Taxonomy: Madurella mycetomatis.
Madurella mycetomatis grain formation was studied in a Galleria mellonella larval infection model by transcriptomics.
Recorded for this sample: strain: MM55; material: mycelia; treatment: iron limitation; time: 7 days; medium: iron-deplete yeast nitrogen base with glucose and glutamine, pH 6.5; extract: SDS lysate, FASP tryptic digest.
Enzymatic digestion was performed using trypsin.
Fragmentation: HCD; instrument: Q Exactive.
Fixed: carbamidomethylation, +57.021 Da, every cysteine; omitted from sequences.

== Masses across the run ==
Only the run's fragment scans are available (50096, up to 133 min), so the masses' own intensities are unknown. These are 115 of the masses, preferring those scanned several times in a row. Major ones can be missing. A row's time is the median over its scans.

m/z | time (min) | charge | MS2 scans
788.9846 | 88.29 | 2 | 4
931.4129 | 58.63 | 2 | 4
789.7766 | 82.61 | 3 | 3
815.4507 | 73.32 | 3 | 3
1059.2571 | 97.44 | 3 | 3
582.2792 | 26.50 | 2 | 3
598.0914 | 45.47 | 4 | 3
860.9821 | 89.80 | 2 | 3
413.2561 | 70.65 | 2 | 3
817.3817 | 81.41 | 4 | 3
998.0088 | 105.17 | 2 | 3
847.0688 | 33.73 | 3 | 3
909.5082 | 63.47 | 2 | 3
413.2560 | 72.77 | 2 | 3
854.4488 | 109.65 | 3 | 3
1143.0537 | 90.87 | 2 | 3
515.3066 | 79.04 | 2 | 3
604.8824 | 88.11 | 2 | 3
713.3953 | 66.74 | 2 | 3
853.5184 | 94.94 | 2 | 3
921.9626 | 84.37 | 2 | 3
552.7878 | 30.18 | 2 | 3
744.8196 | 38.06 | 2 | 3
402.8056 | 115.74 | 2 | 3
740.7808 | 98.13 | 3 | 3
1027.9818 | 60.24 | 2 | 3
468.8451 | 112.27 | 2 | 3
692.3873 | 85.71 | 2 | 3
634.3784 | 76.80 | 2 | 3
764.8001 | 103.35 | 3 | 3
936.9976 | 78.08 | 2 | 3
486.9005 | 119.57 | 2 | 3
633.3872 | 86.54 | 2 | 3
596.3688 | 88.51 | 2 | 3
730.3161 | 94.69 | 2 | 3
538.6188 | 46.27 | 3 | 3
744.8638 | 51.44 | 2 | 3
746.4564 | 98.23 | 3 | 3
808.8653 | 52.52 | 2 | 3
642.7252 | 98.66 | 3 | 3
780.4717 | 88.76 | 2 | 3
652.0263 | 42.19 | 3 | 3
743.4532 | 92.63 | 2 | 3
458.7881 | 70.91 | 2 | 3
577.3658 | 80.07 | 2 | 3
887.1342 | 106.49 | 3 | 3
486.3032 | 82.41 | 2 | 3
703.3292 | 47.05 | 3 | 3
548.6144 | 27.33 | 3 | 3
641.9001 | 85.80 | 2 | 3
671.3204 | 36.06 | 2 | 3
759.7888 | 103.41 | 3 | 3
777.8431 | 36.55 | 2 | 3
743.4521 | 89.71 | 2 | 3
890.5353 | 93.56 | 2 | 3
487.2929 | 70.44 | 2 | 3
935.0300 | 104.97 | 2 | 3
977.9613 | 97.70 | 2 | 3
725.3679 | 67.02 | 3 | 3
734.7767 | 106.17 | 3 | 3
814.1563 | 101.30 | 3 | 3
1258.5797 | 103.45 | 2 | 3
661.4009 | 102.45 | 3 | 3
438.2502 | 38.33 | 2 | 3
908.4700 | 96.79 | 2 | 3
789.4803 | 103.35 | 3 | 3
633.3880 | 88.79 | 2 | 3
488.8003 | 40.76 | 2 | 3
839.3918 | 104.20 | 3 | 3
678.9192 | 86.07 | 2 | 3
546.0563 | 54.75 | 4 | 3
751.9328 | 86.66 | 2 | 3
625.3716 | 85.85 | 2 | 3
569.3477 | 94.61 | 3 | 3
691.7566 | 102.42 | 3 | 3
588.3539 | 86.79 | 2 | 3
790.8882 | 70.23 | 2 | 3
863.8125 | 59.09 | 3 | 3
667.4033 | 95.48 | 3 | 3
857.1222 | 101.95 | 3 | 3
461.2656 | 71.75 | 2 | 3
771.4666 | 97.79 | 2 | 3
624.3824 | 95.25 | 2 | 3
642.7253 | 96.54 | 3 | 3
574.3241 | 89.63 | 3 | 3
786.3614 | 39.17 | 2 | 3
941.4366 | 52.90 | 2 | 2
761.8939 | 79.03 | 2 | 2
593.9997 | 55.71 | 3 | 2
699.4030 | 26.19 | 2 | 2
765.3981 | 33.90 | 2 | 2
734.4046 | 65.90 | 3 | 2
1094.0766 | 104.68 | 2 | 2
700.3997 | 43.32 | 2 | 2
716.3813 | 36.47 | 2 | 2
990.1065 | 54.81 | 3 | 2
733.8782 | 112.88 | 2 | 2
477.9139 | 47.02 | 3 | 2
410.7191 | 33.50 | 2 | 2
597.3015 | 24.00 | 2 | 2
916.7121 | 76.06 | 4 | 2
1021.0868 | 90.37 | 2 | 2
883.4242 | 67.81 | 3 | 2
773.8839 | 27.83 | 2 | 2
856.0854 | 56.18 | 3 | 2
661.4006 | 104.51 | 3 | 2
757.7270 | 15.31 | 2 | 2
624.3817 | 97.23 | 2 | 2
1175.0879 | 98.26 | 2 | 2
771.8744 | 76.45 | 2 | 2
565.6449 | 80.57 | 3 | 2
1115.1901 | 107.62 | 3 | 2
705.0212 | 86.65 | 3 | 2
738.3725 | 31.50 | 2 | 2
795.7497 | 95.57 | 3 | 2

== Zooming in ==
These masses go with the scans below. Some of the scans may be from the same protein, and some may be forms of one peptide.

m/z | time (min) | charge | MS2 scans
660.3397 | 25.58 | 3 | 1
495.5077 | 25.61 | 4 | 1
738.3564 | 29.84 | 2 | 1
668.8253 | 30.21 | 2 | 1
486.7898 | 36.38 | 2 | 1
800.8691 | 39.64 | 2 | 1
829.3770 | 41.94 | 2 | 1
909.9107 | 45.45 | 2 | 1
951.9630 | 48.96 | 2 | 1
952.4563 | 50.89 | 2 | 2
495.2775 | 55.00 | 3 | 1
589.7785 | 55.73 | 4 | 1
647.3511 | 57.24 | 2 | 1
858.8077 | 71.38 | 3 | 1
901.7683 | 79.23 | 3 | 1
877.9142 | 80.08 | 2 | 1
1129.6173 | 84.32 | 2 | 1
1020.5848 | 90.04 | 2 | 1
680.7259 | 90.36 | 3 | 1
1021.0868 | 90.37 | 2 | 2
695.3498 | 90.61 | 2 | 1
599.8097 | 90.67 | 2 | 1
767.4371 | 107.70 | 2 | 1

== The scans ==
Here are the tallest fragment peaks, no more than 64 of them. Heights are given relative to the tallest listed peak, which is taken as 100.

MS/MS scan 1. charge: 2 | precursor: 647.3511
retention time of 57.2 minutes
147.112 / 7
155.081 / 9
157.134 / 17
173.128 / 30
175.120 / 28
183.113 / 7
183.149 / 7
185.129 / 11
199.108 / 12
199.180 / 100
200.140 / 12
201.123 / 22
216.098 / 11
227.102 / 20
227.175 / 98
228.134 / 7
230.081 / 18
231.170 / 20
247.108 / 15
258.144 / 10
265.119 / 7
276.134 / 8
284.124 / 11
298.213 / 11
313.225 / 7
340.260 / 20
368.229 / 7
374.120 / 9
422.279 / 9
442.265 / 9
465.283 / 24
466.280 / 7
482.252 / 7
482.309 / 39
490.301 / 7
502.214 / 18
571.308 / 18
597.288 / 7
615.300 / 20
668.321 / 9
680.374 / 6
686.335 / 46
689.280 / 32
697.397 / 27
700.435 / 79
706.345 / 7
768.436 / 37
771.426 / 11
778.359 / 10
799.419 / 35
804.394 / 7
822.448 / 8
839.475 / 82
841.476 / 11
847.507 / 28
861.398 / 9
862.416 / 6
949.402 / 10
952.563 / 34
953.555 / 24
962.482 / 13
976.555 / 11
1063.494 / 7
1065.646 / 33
Call: ALKEEDIYTVL
Confidence: 90%
Source protein: Pyrimidine-specific carbamoyl phosphate synthase-aspartate carbamoyl transferase (MMYC01_201865, A0A175WE74)
Fragment assignments: a2 = 157.134 | b2 = 185.129 | y2 = 231.170 | b3 = 313.225 | b4 = 442.265 | b5 = 571.308 | b6-H2O = 668.321 | b6 = 686.335 | a7 = 771.426 | b7 = 799.419 | b8 = 962.482

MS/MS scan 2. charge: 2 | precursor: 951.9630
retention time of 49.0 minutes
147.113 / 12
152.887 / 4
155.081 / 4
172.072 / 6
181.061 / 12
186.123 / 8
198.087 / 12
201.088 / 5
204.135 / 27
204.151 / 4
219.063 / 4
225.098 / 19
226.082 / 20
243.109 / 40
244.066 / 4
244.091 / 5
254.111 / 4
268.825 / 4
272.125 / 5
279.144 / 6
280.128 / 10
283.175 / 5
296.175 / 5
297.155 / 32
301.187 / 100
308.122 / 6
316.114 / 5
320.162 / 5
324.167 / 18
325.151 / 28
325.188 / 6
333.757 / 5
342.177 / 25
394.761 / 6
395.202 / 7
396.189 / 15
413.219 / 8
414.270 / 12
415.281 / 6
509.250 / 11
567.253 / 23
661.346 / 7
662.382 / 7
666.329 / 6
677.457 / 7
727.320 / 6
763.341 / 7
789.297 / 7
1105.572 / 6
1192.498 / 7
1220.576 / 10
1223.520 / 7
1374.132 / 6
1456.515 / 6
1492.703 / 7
Call: QNVANGVDGDAEAFTLPGK
Confidence: 99%
Source protein: Pyrimidine-specific carbamoyl phosphate synthase-aspartate carbamoyl transferase (MMYC01_201865, A0A175WE74)
Fragment assignments: y1 = 147.113 | PG internal = 155.081 | NG internal = 172.072 | y2-H2O = 186.123 | AE internal = 201.088 | y2 = 204.135 | b2-H2O = 225.098 | b2-NH3 = 226.082 | b2 = 243.109 | GDA internal = 244.091 | GVD internal = 272.125 | y3-H2O = 283.175 | y3 = 301.187 | DAE internal = 316.114 | AFT internal = 320.162 | b3-H2O = 324.167 | b3-NH3 = 325.151 | b3 = 342.177 | b4-H2O = 395.202 | b4-NH3 = 396.189 | b4 = 413.219 | y4 = 414.270 | b5-H2O = 509.250 | b6-NH3 = 567.253 | y6 = 662.382 | b7-NH3 = 666.329 | y12 = 1220.576 | b13-H2O = 1223.520

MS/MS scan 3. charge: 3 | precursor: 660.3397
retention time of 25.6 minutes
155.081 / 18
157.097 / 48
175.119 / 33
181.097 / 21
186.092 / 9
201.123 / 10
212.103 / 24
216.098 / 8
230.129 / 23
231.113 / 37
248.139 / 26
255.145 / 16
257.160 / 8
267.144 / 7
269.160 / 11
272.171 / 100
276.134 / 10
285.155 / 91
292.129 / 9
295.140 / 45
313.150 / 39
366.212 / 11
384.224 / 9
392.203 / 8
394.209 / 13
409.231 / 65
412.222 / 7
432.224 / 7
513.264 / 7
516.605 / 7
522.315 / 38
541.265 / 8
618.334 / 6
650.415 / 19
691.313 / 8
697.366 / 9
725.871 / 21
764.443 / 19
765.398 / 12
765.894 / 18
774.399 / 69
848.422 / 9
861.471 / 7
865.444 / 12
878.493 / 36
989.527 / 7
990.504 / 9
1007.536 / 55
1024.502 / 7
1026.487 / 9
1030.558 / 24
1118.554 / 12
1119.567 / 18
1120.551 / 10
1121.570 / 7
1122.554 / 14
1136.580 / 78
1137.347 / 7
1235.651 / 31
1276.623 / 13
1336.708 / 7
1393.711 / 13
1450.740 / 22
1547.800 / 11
Call: GVQFPGGTVEENNKLHPR
Confidence: 99%
Source protein: Pyrimidine-specific carbamoyl phosphate synthase-aspartate carbamoyl transferase (MMYC01_201865, A0A175WE74)
Fragment assignments: PG internal = 155.081 | b2 = 157.097 | y1 = 175.119 | TV internal = 201.123 | PGG internal = 212.103 | GGT internal = 216.098 | QF-CO internal = 248.139 | y2-NH3 = 255.145 | a3 = 257.160 | b3-H2O = 267.144 | y2 = 272.171 | QF internal = 276.134 | b3 = 285.155 | PGGT internal = 313.150 | y3-NH3 = 392.203 | y3 = 409.231 | PGGTV internal = 412.222 | b4 = 432.224 | y4 = 522.315 | PGGTVE internal = 541.265 | y10++ = 618.334 | y5 = 650.415 | y12++ = 697.366 | y13++ = 725.871 | y14-H2O++ = 765.398 | y14-NH3++ = 765.894 | y14++ = 774.399 | y7-NH3 = 861.471 | y7 = 878.493 | y8-H2O = 989.527 | y8-NH3 = 990.504 | y8 = 1007.536 | y9 = 1136.580 | y10 = 1235.651 | y11 = 1336.708 | y12 = 1393.711 | y13 = 1450.740 | y14 = 1547.800

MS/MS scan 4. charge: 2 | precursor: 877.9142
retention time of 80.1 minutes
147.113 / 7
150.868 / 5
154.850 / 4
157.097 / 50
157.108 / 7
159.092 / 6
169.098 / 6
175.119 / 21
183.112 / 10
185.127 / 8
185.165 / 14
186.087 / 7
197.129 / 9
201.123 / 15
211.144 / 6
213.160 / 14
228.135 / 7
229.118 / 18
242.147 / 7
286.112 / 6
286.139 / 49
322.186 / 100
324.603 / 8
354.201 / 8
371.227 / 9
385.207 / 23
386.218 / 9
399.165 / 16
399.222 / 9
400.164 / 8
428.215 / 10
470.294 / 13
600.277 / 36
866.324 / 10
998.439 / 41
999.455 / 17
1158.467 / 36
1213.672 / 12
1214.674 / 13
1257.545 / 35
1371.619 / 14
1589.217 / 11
Call: GVEVLVCPWDYDFR
Confidence: 99%
Source protein: Pyrimidine-specific carbamoyl phosphate synthase-aspartate carbamoyl transferase (MMYC01_201865, A0A175WE74)
Fragment assignments: b2 = 157.097 | y1-H2O = 157.108 | imm(W) = 159.092 | y1 = 175.119 | VL-CO internal = 185.165 | VE-CO internal = 201.123 | VL internal = 213.160 | VE internal = 229.118 | b3 = 286.139 | y2 = 322.186 | b4 = 385.207 | PWD internal = 399.165 | y4 = 600.277 | y7 = 998.439 | y8 = 1158.467 | y9 = 1257.545

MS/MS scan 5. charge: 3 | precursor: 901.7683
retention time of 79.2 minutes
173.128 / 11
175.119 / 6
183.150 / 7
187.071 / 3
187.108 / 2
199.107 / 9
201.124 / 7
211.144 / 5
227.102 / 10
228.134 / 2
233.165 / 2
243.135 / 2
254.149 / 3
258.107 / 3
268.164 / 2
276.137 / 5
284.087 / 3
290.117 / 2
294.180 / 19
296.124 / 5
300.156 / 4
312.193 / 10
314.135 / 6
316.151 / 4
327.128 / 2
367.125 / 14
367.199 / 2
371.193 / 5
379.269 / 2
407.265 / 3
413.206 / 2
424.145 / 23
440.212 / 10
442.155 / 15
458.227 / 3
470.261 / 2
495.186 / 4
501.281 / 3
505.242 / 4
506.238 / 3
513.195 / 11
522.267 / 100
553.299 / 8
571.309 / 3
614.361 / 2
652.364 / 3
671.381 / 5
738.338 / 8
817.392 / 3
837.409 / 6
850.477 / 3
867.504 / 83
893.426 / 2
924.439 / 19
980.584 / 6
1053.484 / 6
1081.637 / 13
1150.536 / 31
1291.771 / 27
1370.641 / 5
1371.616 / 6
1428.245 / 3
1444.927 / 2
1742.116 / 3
Call: SIAGELVFQTGMVGYPESVTDPSYR
Confidence: 90%
Source protein: Pyrimidine-specific carbamoyl phosphate synthase-aspartate carbamoyl transferase (MMYC01_201865, A0A175WE74)
Fragment assignments: a2 = 173.128 | y1 = 175.119 | b2 = 201.124 | b3-H2O = 254.149 | AGE internal = 258.107 | TGM internal = 290.117 | PES-H2O internal = 296.124 | GEL internal = 300.156 | PES internal = 314.135 | ESV internal = 316.151 | IAGE internal = 371.193 | PESV internal = 413.206 | b5-H2O = 440.212 | b5 = 458.227 | y4-NH3 = 505.242 | y4 = 522.267 | b6-H2O = 553.299 | b6 = 571.309 | b7-H2O = 652.364 | y6 = 738.338 | y7 = 837.409 | y8 = 924.439 | y9 = 1053.484 | y10 = 1150.536

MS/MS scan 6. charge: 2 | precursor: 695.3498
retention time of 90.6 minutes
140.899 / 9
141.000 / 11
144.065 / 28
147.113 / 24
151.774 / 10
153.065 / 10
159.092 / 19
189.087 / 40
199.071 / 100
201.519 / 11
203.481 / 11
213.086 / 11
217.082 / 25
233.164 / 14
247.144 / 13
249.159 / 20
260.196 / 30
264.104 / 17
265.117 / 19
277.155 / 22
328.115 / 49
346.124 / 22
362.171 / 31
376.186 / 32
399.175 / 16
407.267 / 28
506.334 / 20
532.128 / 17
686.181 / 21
Call: DTEYLFDVFIK
Confidence: 99%
Source protein: Pyrimidine-specific carbamoyl phosphate synthase-aspartate carbamoyl transferase (MMYC01_201865, A0A175WE74)
Fragment assignments: y1 = 147.113 | a2 = 189.087 | b2-H2O = 199.071 | b2 = 217.082 | VF internal = 247.144 | YL-CO internal = 249.159 | y2 = 260.196 | YL internal = 277.155 | b3-H2O = 328.115 | b3 = 346.124 | FDV internal = 362.171 | LFD internal = 376.186 | y3 = 407.267 | y4 = 506.334

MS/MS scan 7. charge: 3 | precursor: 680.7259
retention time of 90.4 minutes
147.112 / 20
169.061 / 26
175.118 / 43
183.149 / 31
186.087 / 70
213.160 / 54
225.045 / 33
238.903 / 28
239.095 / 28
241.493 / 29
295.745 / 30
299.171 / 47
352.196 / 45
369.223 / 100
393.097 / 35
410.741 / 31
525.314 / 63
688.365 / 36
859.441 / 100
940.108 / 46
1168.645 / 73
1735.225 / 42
Call: GQILVITFPLVGNYGVPPR
Confidence: 90%
Source protein: Pyrimidine-specific carbamoyl phosphate synthase-aspartate carbamoyl transferase (MMYC01_201865, A0A175WE74)
Fragment assignments: b2-NH3 = 169.061 | y1 = 175.118 | b2 = 186.087 | LV internal = 213.160 | b3 = 299.171 | y3-NH3 = 352.196 | y3 = 369.223 | y5 = 525.314 | y8 = 859.441 | y11 = 1168.645

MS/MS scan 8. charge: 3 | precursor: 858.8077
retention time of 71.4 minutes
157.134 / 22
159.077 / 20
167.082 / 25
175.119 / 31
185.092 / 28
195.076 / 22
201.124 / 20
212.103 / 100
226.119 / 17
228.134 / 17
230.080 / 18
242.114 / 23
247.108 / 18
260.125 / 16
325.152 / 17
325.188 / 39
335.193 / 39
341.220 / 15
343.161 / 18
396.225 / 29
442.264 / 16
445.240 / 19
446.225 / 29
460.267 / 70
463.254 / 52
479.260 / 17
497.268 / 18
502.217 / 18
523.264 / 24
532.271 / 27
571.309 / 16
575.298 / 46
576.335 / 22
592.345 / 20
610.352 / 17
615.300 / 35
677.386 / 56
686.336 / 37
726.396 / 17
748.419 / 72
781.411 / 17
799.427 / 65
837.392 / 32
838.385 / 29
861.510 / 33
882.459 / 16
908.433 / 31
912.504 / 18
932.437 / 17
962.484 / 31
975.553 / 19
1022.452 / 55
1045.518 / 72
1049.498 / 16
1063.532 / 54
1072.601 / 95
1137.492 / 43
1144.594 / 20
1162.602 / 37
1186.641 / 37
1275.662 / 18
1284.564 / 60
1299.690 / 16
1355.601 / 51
Against scan 1, the neutral mass is about 1280.71 Da heavier. The peaks in common include that scan's b4, b5, b6, b7 and b8.
Call: ALKEEDIYTVLINPNIATIQTSK
Confidence: 99%
Source protein: Pyrimidine-specific carbamoyl phosphate synthase-aspartate carbamoyl transferase (MMYC01_201865, A0A175WE74)
Fragment assignments: a2 = 157.134 | TV internal = 201.124 | NP internal = 212.103 | IN internal = 228.134 | INP internal = 325.188 | y3 = 335.193 | LIN internal = 341.220 | PNIA internal = 396.225 | b4 = 442.264 | y4-H2O = 445.240 | y4-NH3 = 446.225 | y4 = 463.254 | KEED internal = 502.217 | b9-H2O++ = 523.264 | b9++ = 532.271 | b5 = 571.309 | y5 = 576.335 | PNIATI internal = 610.352 | y6 = 677.386 | b6 = 686.336 | y7 = 748.419 | b7-H2O = 781.411 | b7 = 799.427 | y8 = 861.510 | b8 = 962.484 | y9 = 975.553 | b9-H2O = 1045.518 | b9 = 1063.532 | y10 = 1072.601 | b10-H2O = 1144.594 | b10 = 1162.602 | y11 = 1186.641

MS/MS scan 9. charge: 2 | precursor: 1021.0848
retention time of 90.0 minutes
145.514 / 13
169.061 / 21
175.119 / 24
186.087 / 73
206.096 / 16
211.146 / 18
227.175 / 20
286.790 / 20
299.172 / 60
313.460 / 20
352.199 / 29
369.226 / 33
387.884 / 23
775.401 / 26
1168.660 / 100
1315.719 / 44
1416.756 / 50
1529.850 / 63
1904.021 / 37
Call: GQILVITFPLVGNYGVPPR selected as M+1
Confidence: 90%
Source protein: Pyrimidine-specific carbamoyl phosphate synthase-aspartate carbamoyl transferase (MMYC01_201865, A0A175WE74)
Fragment assignments: b2-NH3 = 169.061 | y1 = 175.119 | b2 = 186.087 | PL internal = 211.146 | IL internal = 227.175 | b3 = 299.172 | y3-NH3 = 352.199 | y3 = 369.226 | y11 = 1168.660 | y12 = 1315.719 | y13 = 1416.756 | y14 = 1529.850

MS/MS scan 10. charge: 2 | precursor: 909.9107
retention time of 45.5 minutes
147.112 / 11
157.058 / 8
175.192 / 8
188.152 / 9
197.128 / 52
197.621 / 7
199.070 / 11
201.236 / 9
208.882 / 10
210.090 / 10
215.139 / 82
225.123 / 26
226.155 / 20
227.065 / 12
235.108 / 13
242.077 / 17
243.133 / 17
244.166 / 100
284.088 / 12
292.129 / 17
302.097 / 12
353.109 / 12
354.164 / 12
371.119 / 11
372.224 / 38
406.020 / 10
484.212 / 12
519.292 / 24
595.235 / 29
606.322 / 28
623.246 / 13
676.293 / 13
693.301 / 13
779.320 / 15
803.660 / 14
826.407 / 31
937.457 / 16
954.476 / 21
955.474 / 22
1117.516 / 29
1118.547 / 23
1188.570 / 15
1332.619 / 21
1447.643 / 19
Call: ELEDGSAYQGYSFGAPK
Confidence: 99%
Source protein: Pyrimidine-specific carbamoyl phosphate synthase-aspartate carbamoyl transferase (MMYC01_201865, A0A175WE74)
Fragment assignments: y1 = 147.112 | a2 = 215.139 | b2-H2O = 225.123 | y2-H2O = 226.155 | AY internal = 235.108 | b2 = 243.133 | y2 = 244.166 | EDG-H2O internal = 284.088 | YQ internal = 292.129 | EDG internal = 302.097 | b3-H2O = 354.164 | y4 = 372.224 | y5 = 519.292 | y6 = 606.322 | y8 = 826.407 | y9 = 954.476 | y9 13C = 955.474 | y10 = 1117.516 | y11 = 1188.570 | y13 = 1332.619 | y14 = 1447.643

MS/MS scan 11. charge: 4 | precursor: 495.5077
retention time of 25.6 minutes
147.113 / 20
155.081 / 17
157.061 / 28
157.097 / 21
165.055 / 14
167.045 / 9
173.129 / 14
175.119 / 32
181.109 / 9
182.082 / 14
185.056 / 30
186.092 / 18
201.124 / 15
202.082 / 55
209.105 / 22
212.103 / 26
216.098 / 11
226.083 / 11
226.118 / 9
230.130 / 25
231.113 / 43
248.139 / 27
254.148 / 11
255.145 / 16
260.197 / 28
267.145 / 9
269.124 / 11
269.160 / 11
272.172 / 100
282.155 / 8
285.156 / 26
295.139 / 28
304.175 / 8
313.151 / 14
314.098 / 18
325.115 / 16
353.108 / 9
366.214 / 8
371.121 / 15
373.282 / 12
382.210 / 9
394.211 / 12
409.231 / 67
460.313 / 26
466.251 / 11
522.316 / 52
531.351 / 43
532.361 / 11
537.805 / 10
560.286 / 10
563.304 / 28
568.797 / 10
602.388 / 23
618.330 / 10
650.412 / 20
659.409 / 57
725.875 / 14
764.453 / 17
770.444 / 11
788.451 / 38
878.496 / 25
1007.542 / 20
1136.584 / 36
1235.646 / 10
Same neutral mass as scan 3, at another charge and at about the same time. Recurring here: that scan's y4, y5, y7, y8, y9, y10, y10++ and y13++.
Call: GVQFPGGTVEENNKLHPR
Confidence: 99%
Source protein: Pyrimidine-specific carbamoyl phosphate synthase-aspartate carbamoyl transferase (MMYC01_201865, A0A175WE74)
Fragment assignments: b2 = 157.097 | y1 = 175.119 | PGG internal = 212.103 | GGT internal = 216.098 | y2-NH3 = 255.145 | b3-H2O = 267.145 | y2 = 272.172 | b3 = 285.156 | PGGT internal = 313.151 | y3 = 409.231 | y4 = 522.316 | y9-NH3++ = 560.286 | y9++ = 568.797 | y10++ = 618.330 | y5 = 650.412 | y13++ = 725.875 | y6 = 764.453 | y7 = 878.496 | y8 = 1007.542 | y9 = 1136.584 | y10 = 1235.646

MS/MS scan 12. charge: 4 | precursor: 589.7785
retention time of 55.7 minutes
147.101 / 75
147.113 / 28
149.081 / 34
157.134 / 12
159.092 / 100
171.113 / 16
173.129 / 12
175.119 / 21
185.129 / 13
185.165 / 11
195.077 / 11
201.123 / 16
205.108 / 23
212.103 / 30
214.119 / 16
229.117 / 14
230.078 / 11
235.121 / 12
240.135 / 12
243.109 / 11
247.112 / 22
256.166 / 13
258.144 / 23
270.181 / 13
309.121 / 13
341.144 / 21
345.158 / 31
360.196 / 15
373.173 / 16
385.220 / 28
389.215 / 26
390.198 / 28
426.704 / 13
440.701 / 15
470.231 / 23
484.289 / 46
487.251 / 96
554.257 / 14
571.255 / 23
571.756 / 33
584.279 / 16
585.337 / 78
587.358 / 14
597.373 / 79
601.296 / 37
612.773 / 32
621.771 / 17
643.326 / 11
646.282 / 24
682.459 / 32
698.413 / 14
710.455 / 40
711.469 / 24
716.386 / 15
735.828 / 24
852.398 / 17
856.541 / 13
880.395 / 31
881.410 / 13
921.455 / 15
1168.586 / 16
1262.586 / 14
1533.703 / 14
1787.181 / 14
Call: MGDWRPHFNTIDWVNPNEK
Confidence: 99%
Source protein: Pyrimidine-specific carbamoyl phosphate synthase-aspartate carbamoyl transferase (MMYC01_201865, A0A175WE74)
Fragment assignments: y1 = 147.113 | imm(W) = 159.092 | y4-H2O++ = 235.121 | y2-H2O = 258.144 | PNE internal = 341.144 | y3-NH3 = 373.173 | y3 = 390.198 | b7++ = 440.701 | y4-NH3 = 470.231 | y4 = 487.251 | b9++ = 571.255 | y5-NH3 = 584.279 | y5 = 601.296 | b10-H2O++ = 612.773 | b10++ = 621.771 | b5 = 646.282 | b12++ = 735.828 | a7 = 852.398 | b7 = 880.395

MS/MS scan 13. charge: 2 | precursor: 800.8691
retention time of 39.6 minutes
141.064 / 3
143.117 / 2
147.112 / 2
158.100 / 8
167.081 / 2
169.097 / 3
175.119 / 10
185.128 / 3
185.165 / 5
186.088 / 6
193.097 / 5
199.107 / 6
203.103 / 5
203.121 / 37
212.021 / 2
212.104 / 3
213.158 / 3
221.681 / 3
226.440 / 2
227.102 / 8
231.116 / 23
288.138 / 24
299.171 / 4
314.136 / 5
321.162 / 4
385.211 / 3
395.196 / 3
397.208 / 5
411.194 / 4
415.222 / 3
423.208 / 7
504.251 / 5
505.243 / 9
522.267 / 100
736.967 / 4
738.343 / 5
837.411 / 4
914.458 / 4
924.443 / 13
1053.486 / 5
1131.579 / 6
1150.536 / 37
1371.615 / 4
Compared with scan 5, the neutral mass is about 1102.56 Da lighter. Recurring here: that scan's y1, y4, y6, y7, y8, y9 and y10.
Call: MVGYPESVTDPSYR
Confidence: 99%
Source protein: Pyrimidine-specific carbamoyl phosphate synthase-aspartate carbamoyl transferase (MMYC01_201865, A0A175WE74)
Fragment assignments: y1 = 175.119 | PE-CO internal = 199.107 | a2 = 203.121 | PE internal = 227.102 | b2 = 231.116 | b3 = 288.138 | PES internal = 314.136 | y4-NH3 = 505.243 | y4 = 522.267 | y6 = 738.343 | y7 = 837.411 | y8 = 924.443 | y9 = 1053.486 | y10 = 1150.536

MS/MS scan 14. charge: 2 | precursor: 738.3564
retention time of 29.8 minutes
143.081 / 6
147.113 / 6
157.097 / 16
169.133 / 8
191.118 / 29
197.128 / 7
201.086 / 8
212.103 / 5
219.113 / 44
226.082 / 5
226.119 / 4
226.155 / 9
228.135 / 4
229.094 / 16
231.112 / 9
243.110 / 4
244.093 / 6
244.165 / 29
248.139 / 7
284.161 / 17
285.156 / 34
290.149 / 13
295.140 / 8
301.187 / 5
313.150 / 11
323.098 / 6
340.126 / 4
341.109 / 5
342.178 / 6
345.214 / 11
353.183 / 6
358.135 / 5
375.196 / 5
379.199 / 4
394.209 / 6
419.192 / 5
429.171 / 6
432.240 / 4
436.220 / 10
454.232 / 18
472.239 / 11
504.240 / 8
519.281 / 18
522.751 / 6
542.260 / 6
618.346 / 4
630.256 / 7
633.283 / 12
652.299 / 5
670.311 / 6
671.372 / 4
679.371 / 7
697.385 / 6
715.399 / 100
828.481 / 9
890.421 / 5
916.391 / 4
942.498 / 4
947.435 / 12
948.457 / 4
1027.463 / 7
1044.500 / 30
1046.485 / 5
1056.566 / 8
Against scan 3, the neutral mass is about 503.30 Da lighter. The peaks in common include that scan's b2 and b3. Moved by the same mass: that scan's y5 to 147.113 (y1 here), y7 to 375.196 (y3 here), y8 to 504.240 (y4 here), y9 to 633.283 (y5 here), y12 to 890.421 (y8 here).
Call: GVQFPGGTVEENNK
Confidence: 99%
Source protein: Pyrimidine-specific carbamoyl phosphate synthase-aspartate carbamoyl transferase (MMYC01_201865, A0A175WE74)
Fragment assignments: y1 = 147.113 | b2 = 157.097 | PGG internal = 212.103 | b3 = 285.156 | PGGT internal = 313.150 | ENN-H2O internal = 340.126 | ENN internal = 358.135 | y3 = 375.196 | y4 = 504.240 | y10++ = 522.751 | y5 = 633.283 | y8 = 890.421 | y9 = 947.435 | y10-NH3 = 1027.463 | y10 = 1044.500

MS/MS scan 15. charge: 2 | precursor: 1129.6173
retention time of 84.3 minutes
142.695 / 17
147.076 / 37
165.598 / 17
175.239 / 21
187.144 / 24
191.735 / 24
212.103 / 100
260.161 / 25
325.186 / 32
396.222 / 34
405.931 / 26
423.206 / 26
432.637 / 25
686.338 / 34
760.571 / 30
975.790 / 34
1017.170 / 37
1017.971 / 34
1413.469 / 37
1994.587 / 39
Against scan 8, this peptide measures about 316.18 Da lighter. Recurring here: scan 8's b6. Moved by the same mass: that scan's y4 to 147.076 (y1 here), y5 to 260.161 (y2 here).
Call: ALKEEDIYTVLINPNIATIQ
Confidence: 60%
Lower-ranked matches: something else - 40%
Source protein: Pyrimidine-specific carbamoyl phosphate synthase-aspartate carbamoyl transferase (MMYC01_201865, A0A175WE74), if the peptide is right
Fragment assignments: y1 = 147.076 | y2 = 260.161 | b6 = 686.338

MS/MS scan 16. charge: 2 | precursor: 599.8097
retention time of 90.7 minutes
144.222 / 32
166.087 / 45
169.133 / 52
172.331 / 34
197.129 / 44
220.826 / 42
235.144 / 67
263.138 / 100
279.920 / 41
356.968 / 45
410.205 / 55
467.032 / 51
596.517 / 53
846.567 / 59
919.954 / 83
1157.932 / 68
Call: VYFLPVNAEF
Confidence: 60%
Lower-ranked matches: something else - 40%
Source protein: Pyrimidine-specific carbamoyl phosphate synthase-aspartate carbamoyl transferase (MMYC01_201865, A0A175WE74), if the peptide is right
Fragment assignments: y1 = 166.087 | a2 = 235.144 | b2 = 263.138 | b3 = 410.205

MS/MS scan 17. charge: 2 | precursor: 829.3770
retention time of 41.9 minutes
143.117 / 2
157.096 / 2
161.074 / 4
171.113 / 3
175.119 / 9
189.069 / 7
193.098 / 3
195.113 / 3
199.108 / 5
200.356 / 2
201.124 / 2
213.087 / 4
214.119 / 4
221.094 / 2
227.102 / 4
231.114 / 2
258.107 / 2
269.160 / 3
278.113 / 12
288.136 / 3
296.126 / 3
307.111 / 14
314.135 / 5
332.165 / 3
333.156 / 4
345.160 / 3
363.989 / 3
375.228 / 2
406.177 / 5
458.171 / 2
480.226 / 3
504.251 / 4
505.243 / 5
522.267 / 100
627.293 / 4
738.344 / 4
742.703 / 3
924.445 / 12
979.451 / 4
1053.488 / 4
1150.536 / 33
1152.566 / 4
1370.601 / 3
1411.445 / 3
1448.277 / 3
Against scan 13, the neutral mass is about 57.02 Da heavier. Shared peaks include scan 13's y1, y4, y6, y8, y9 and y10. Shifted by that mass: that scan's b2 to 288.136 (b3 here), b3 to 345.160 (b4 here).
Call: GMVGYPESVTDPSYR
Confidence: 99%
Source protein: Pyrimidine-specific carbamoyl phosphate synthase-aspartate carbamoyl transferase (MMYC01_201865, A0A175WE74)
Fragment assignments: VG internal = 157.096 | a2 = 161.074 | y1 = 175.119 | b2 = 189.069 | GY-CO internal = 193.098 | PE-CO internal = 199.108 | VT internal = 201.124 | DP internal = 213.087 | GY internal = 221.094 | PE internal = 227.102 | b3 = 288.136 | PES-H2O internal = 296.126 | PES internal = 314.135 | b4 = 345.160 | y4-H2O = 504.251 | y4-NH3 = 505.243 | y4 = 522.267 | y6 = 738.344 | y8 = 924.445 | y9 = 1053.488 | y10 = 1150.536 | y12 = 1370.601

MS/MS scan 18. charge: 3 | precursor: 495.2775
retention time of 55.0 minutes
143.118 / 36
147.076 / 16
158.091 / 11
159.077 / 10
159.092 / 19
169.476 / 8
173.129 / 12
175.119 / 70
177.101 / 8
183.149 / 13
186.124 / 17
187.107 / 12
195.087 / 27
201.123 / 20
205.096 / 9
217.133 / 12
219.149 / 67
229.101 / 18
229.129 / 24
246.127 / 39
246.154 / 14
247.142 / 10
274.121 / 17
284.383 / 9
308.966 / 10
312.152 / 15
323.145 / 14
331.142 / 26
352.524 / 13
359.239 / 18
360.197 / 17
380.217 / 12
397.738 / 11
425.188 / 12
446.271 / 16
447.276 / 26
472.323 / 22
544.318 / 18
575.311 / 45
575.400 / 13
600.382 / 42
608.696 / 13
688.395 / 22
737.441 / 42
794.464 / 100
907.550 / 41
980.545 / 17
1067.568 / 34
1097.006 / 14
Call: VFGICLGHQLLAR
Confidence: 99%
Source protein: Pyrimidine-specific carbamoyl phosphate synthase-aspartate carbamoyl transferase (MMYC01_201865, A0A175WE74)
Fragment assignments: y1-NH3 = 158.091 | y1 = 175.119 | FG-CO internal = 177.101 | GH internal = 195.087 | FG internal = 205.096 | a2 = 219.149 | b2-H2O = 229.129 | IC-CO internal = 246.127 | y2 = 246.154 | b2 = 247.142 | IC internal = 274.121 | GHQ internal = 323.145 | GIC internal = 331.142 | y3 = 359.239 | y7++ = 397.738 | y4 = 472.323 | y5 = 600.382 | y6 = 737.441 | y7 = 794.464 | y8 = 907.550 | y9 = 1067.568

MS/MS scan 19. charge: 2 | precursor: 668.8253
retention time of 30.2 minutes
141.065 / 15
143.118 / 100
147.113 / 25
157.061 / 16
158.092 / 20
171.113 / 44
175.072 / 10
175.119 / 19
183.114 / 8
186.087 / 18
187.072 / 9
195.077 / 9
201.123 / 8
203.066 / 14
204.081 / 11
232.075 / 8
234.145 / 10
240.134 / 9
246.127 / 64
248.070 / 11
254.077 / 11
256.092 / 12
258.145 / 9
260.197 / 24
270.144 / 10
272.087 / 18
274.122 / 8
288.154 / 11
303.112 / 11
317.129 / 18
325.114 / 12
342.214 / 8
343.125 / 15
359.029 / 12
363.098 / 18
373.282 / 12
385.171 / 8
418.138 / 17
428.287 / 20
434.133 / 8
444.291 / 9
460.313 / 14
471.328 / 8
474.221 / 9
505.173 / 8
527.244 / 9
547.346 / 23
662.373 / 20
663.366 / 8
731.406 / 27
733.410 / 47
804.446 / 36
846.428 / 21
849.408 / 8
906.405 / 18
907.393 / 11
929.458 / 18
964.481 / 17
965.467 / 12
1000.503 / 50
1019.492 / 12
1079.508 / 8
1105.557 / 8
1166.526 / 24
Call: AVSDCAADSSLLK
Confidence: 99%
Source protein: Pyrimidine-specific carbamoyl phosphate synthase-aspartate carbamoyl transferase (MMYC01_201865, A0A175WE74)
Fragment assignments: a2 = 143.118 | y1 = 147.113 | b2 = 171.113 | b3-H2O = 240.134 | b3 = 258.145 | y2 = 260.197 | SSL-H2O internal = 270.144 | SSL internal = 288.154 | CAA internal = 303.112 | SDC internal = 363.098 | y3 = 373.282 | DCAA internal = 418.138 | SDCA internal = 434.133 | y4 = 460.313 | y5 = 547.346 | y6 = 662.373 | y7 = 733.410 | y8 = 804.446 | y9 = 964.481 | y10 = 1079.508 | y11 = 1166.526

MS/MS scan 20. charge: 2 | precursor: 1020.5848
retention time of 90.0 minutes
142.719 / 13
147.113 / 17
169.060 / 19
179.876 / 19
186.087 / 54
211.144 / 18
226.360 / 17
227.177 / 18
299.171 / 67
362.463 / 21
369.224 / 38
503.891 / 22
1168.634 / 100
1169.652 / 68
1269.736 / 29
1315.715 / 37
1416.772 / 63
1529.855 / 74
Same neutral mass as scan 7, in a different charge state and at about the same time. The peaks in common include that scan's b2, b3 and y3.
Call: GQILVITFPLVGNYGVPPR
Confidence: 90%
Source protein: Pyrimidine-specific carbamoyl phosphate synthase-aspartate carbamoyl transferase (MMYC01_201865, A0A175WE74)
Fragment assignments: b2-NH3 = 169.060 | b2 = 186.087 | PL internal = 211.144 | IL internal = 227.177 | b3 = 299.171 | y3 = 369.224 | y12 = 1315.715 | y13 = 1416.772 | y14 = 1529.855

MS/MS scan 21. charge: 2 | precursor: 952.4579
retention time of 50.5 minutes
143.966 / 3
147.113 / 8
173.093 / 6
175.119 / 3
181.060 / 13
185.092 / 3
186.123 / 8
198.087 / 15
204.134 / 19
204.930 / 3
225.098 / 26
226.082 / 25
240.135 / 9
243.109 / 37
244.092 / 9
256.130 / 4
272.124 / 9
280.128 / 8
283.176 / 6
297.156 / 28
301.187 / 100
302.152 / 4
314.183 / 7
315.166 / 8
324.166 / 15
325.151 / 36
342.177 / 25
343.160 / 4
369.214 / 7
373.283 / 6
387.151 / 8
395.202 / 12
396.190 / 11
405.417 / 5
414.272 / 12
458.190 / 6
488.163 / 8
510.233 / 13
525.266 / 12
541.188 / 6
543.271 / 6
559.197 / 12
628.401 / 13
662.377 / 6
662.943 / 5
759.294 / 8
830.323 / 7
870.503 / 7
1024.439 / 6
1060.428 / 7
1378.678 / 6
Against scan 2, the neutral mass is about 0.99 Da heavier. Recurring here: scan 2's b2, b3, y1, y2, y3 and y4.
Call: QNVAN(+0.98)GVDGDAEAFTLPGK
Confidence: 85%
Lower-ranked matches: something else - 15%
Source protein: Pyrimidine-specific carbamoyl phosphate synthase-aspartate carbamoyl transferase (MMYC01_201865, A0A175WE74)
Fragment assignments: y1 = 147.113 | y2-H2O = 186.123 | y2 = 204.134 | b2-H2O = 225.098 | b2-NH3 = 226.082 | b2 = 243.109 | AN(+0.98)G internal = 244.092 | N(+0.98)GV internal = 272.124 | y3-H2O = 283.176 | y3 = 301.187 | a3 = 314.183 | b3-H2O = 324.166 | b3-NH3 = 325.151 | b3 = 342.177 | VAN(+0.98)G internal = 343.160 | TLPG internal = 369.214 | N(+0.98)GVD internal = 387.151 | b4-H2O = 395.202 | b4-NH3 = 396.190 | y4 = 414.272 | b5-H2O = 510.233 | b11-H2O = 1024.439

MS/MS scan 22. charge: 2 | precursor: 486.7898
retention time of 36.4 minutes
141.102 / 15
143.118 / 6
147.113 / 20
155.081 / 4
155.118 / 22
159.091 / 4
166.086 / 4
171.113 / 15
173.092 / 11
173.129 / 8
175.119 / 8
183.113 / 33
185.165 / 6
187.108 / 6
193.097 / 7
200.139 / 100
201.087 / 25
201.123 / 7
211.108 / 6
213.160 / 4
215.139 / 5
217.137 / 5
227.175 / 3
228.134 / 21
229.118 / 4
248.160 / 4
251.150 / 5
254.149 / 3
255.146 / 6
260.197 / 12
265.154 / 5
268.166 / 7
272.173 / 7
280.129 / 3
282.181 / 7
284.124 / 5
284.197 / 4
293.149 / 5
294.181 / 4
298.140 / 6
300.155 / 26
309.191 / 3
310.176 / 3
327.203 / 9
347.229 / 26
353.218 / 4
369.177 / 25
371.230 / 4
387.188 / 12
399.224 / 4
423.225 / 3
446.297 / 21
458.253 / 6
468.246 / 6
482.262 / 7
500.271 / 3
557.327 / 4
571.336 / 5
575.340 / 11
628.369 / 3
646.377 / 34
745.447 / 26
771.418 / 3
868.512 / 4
Call: NLVAEVSIK
Confidence: 99%
Source protein: Pyrimidine-specific carbamoyl phosphate synthase-aspartate carbamoyl transferase (MMYC01_201865, A0A175WE74)
Fragment assignments: VA-CO internal = 143.118 | y1 = 147.113 | VA internal = 171.113 | AE-CO internal = 173.092 | SI-CO internal = 173.129 | SI-H2O internal = 183.113 | LV-CO internal = 185.165 | VS internal = 187.108 | a2 = 200.139 | AE internal = 201.087 | SI internal = 201.123 | b2-NH3 = 211.108 | LV internal = 213.160 | y4-NH3++ = 215.139 | b2 = 228.134 | EV internal = 229.118 | y2 = 260.197 | LVA internal = 284.197 | VAE internal = 300.155 | b3-H2O = 309.191 | b3-NH3 = 310.176 | b3 = 327.203 | y3 = 347.229 | AEVS internal = 387.188 | VAEV internal = 399.224 | y4 = 446.297 | y5-H2O = 557.327 | y5 = 575.340 | y6-H2O = 628.369 | y6 = 646.377 | y7 = 745.447

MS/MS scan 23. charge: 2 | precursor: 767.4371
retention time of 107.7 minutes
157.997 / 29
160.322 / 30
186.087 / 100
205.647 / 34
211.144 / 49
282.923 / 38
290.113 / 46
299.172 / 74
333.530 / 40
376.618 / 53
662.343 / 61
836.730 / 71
Compared with scan 7, this peptide measures about 506.30 Da lighter. Shared peaks include scan 7's b2 and b3. Moved by the same mass: scan 7's y11 to 662.343 (y6 here).
Call: GQILVITFPLVGNY
Confidence: 60%
Lower-ranked matches: something else - 40%
Source protein: Pyrimidine-specific carbamoyl phosphate synthase-aspartate carbamoyl transferase (MMYC01_201865, A0A175WE74), if the peptide is right
Fragment assignments: b2 = 186.087 | b3 = 299.172 | y6 = 662.343

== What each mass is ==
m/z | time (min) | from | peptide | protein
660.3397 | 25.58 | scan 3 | GVQFPGGTVEENNKLHPR | Pyrimidine-specific carbamoyl phosphate synthase-aspartate carbamoyl transferase (A0A175WE74)
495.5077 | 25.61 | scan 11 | GVQFPGGTVEENNKLHPR | Pyrimidine-specific carbamoyl phosphate synthase-aspartate carbamoyl transferase (A0A175WE74)
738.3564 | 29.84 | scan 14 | GVQFPGGTVEENNK | Pyrimidine-specific carbamoyl phosphate synthase-aspartate carbamoyl transferase (A0A175WE74)
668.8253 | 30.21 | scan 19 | AVSDCAADSSLLK | Pyrimidine-specific carbamoyl phosphate synthase-aspartate carbamoyl transferase (A0A175WE74)
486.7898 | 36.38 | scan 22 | NLVAEVSIK | Pyrimidine-specific carbamoyl phosphate synthase-aspartate carbamoyl transferase (A0A175WE74)
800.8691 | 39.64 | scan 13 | MVGYPESVTDPSYR | Pyrimidine-specific carbamoyl phosphate synthase-aspartate carbamoyl transferase (A0A175WE74)
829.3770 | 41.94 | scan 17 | GMVGYPESVTDPSYR | Pyrimidine-specific carbamoyl phosphate synthase-aspartate carbamoyl transferase (A0A175WE74)
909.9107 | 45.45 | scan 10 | ELEDGSAYQGYSFGAPK | Pyrimidine-specific carbamoyl phosphate synthase-aspartate carbamoyl transferase (A0A175WE74)
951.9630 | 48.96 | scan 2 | QNVANGVDGDAEAFTLPGK | Pyrimidine-specific carbamoyl phosphate synthase-aspartate carbamoyl transferase (A0A175WE74)
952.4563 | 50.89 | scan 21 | QNVAN(+0.98)GVDGDAEAFTLPGK | Pyrimidine-specific carbamoyl phosphate synthase-aspartate carbamoyl transferase (A0A175WE74)
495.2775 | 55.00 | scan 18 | VFGICLGHQLLAR | Pyrimidine-specific carbamoyl phosphate synthase-aspartate carbamoyl transferase (A0A175WE74)
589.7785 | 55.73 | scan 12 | MGDWRPHFNTIDWVNPNEK | Pyrimidine-specific carbamoyl phosphate synthase-aspartate carbamoyl transferase (A0A175WE74)
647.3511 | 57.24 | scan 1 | ALKEEDIYTVL | Pyrimidine-specific carbamoyl phosphate synthase-aspartate carbamoyl transferase (A0A175WE74)
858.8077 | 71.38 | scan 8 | ALKEEDIYTVLINPNIATIQTSK | Pyrimidine-specific carbamoyl phosphate synthase-aspartate carbamoyl transferase (A0A175WE74)
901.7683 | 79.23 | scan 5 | SIAGELVFQTGMVGYPESVTDPSYR | Pyrimidine-specific carbamoyl phosphate synthase-aspartate carbamoyl transferase (A0A175WE74)
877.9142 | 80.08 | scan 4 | GVEVLVCPWDYDFR | Pyrimidine-specific carbamoyl phosphate synthase-aspartate carbamoyl transferase (A0A175WE74)
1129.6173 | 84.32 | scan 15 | ALKEEDIYTVLINPNIATIQ (uncertain) | Pyrimidine-specific carbamoyl phosphate synthase-aspartate carbamoyl transferase (A0A175WE74), if the peptide is right
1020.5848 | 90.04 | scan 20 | GQILVITFPLVGNYGVPPR | Pyrimidine-specific carbamoyl phosphate synthase-aspartate carbamoyl transferase (A0A175WE74)
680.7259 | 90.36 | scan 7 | GQILVITFPLVGNYGVPPR | Pyrimidine-specific carbamoyl phosphate synthase-aspartate carbamoyl transferase (A0A175WE74)
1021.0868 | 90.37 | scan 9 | GQILVITFPLVGNYGVPPR selected as M+1 | Pyrimidine-specific carbamoyl phosphate synthase-aspartate carbamoyl transferase (A0A175WE74)
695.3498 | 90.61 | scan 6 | DTEYLFDVFIK | Pyrimidine-specific carbamoyl phosphate synthase-aspartate carbamoyl transferase (A0A175WE74)
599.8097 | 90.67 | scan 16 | VYFLPVNAEF (uncertain) | Pyrimidine-specific carbamoyl phosphate synthase-aspartate carbamoyl transferase (A0A175WE74), if the peptide is right
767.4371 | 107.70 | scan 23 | GQILVITFPLVGNY (uncertain) | Pyrimidine-specific carbamoyl phosphate synthase-aspartate carbamoyl transferase (A0A175WE74), if the peptide is right

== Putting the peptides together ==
- Scans 1, 2, 3, 4, 5, 6, 7, 8, 9, 10, 11, 12, 13, 14, 17, 18, 19, 20, 21 and 22: 16 peptides of Pyrimidine-specific carbamoyl phosphate synthase-aspartate carbamoyl transferase (MMYC01_201865, A0A175WE74). These scans cover residues 25-85, 167-213, 255-268, 305-317, 402-425, 427-444 and 476-498 of its 2245 residues. Scans 15, 16 and 23 may belong here too.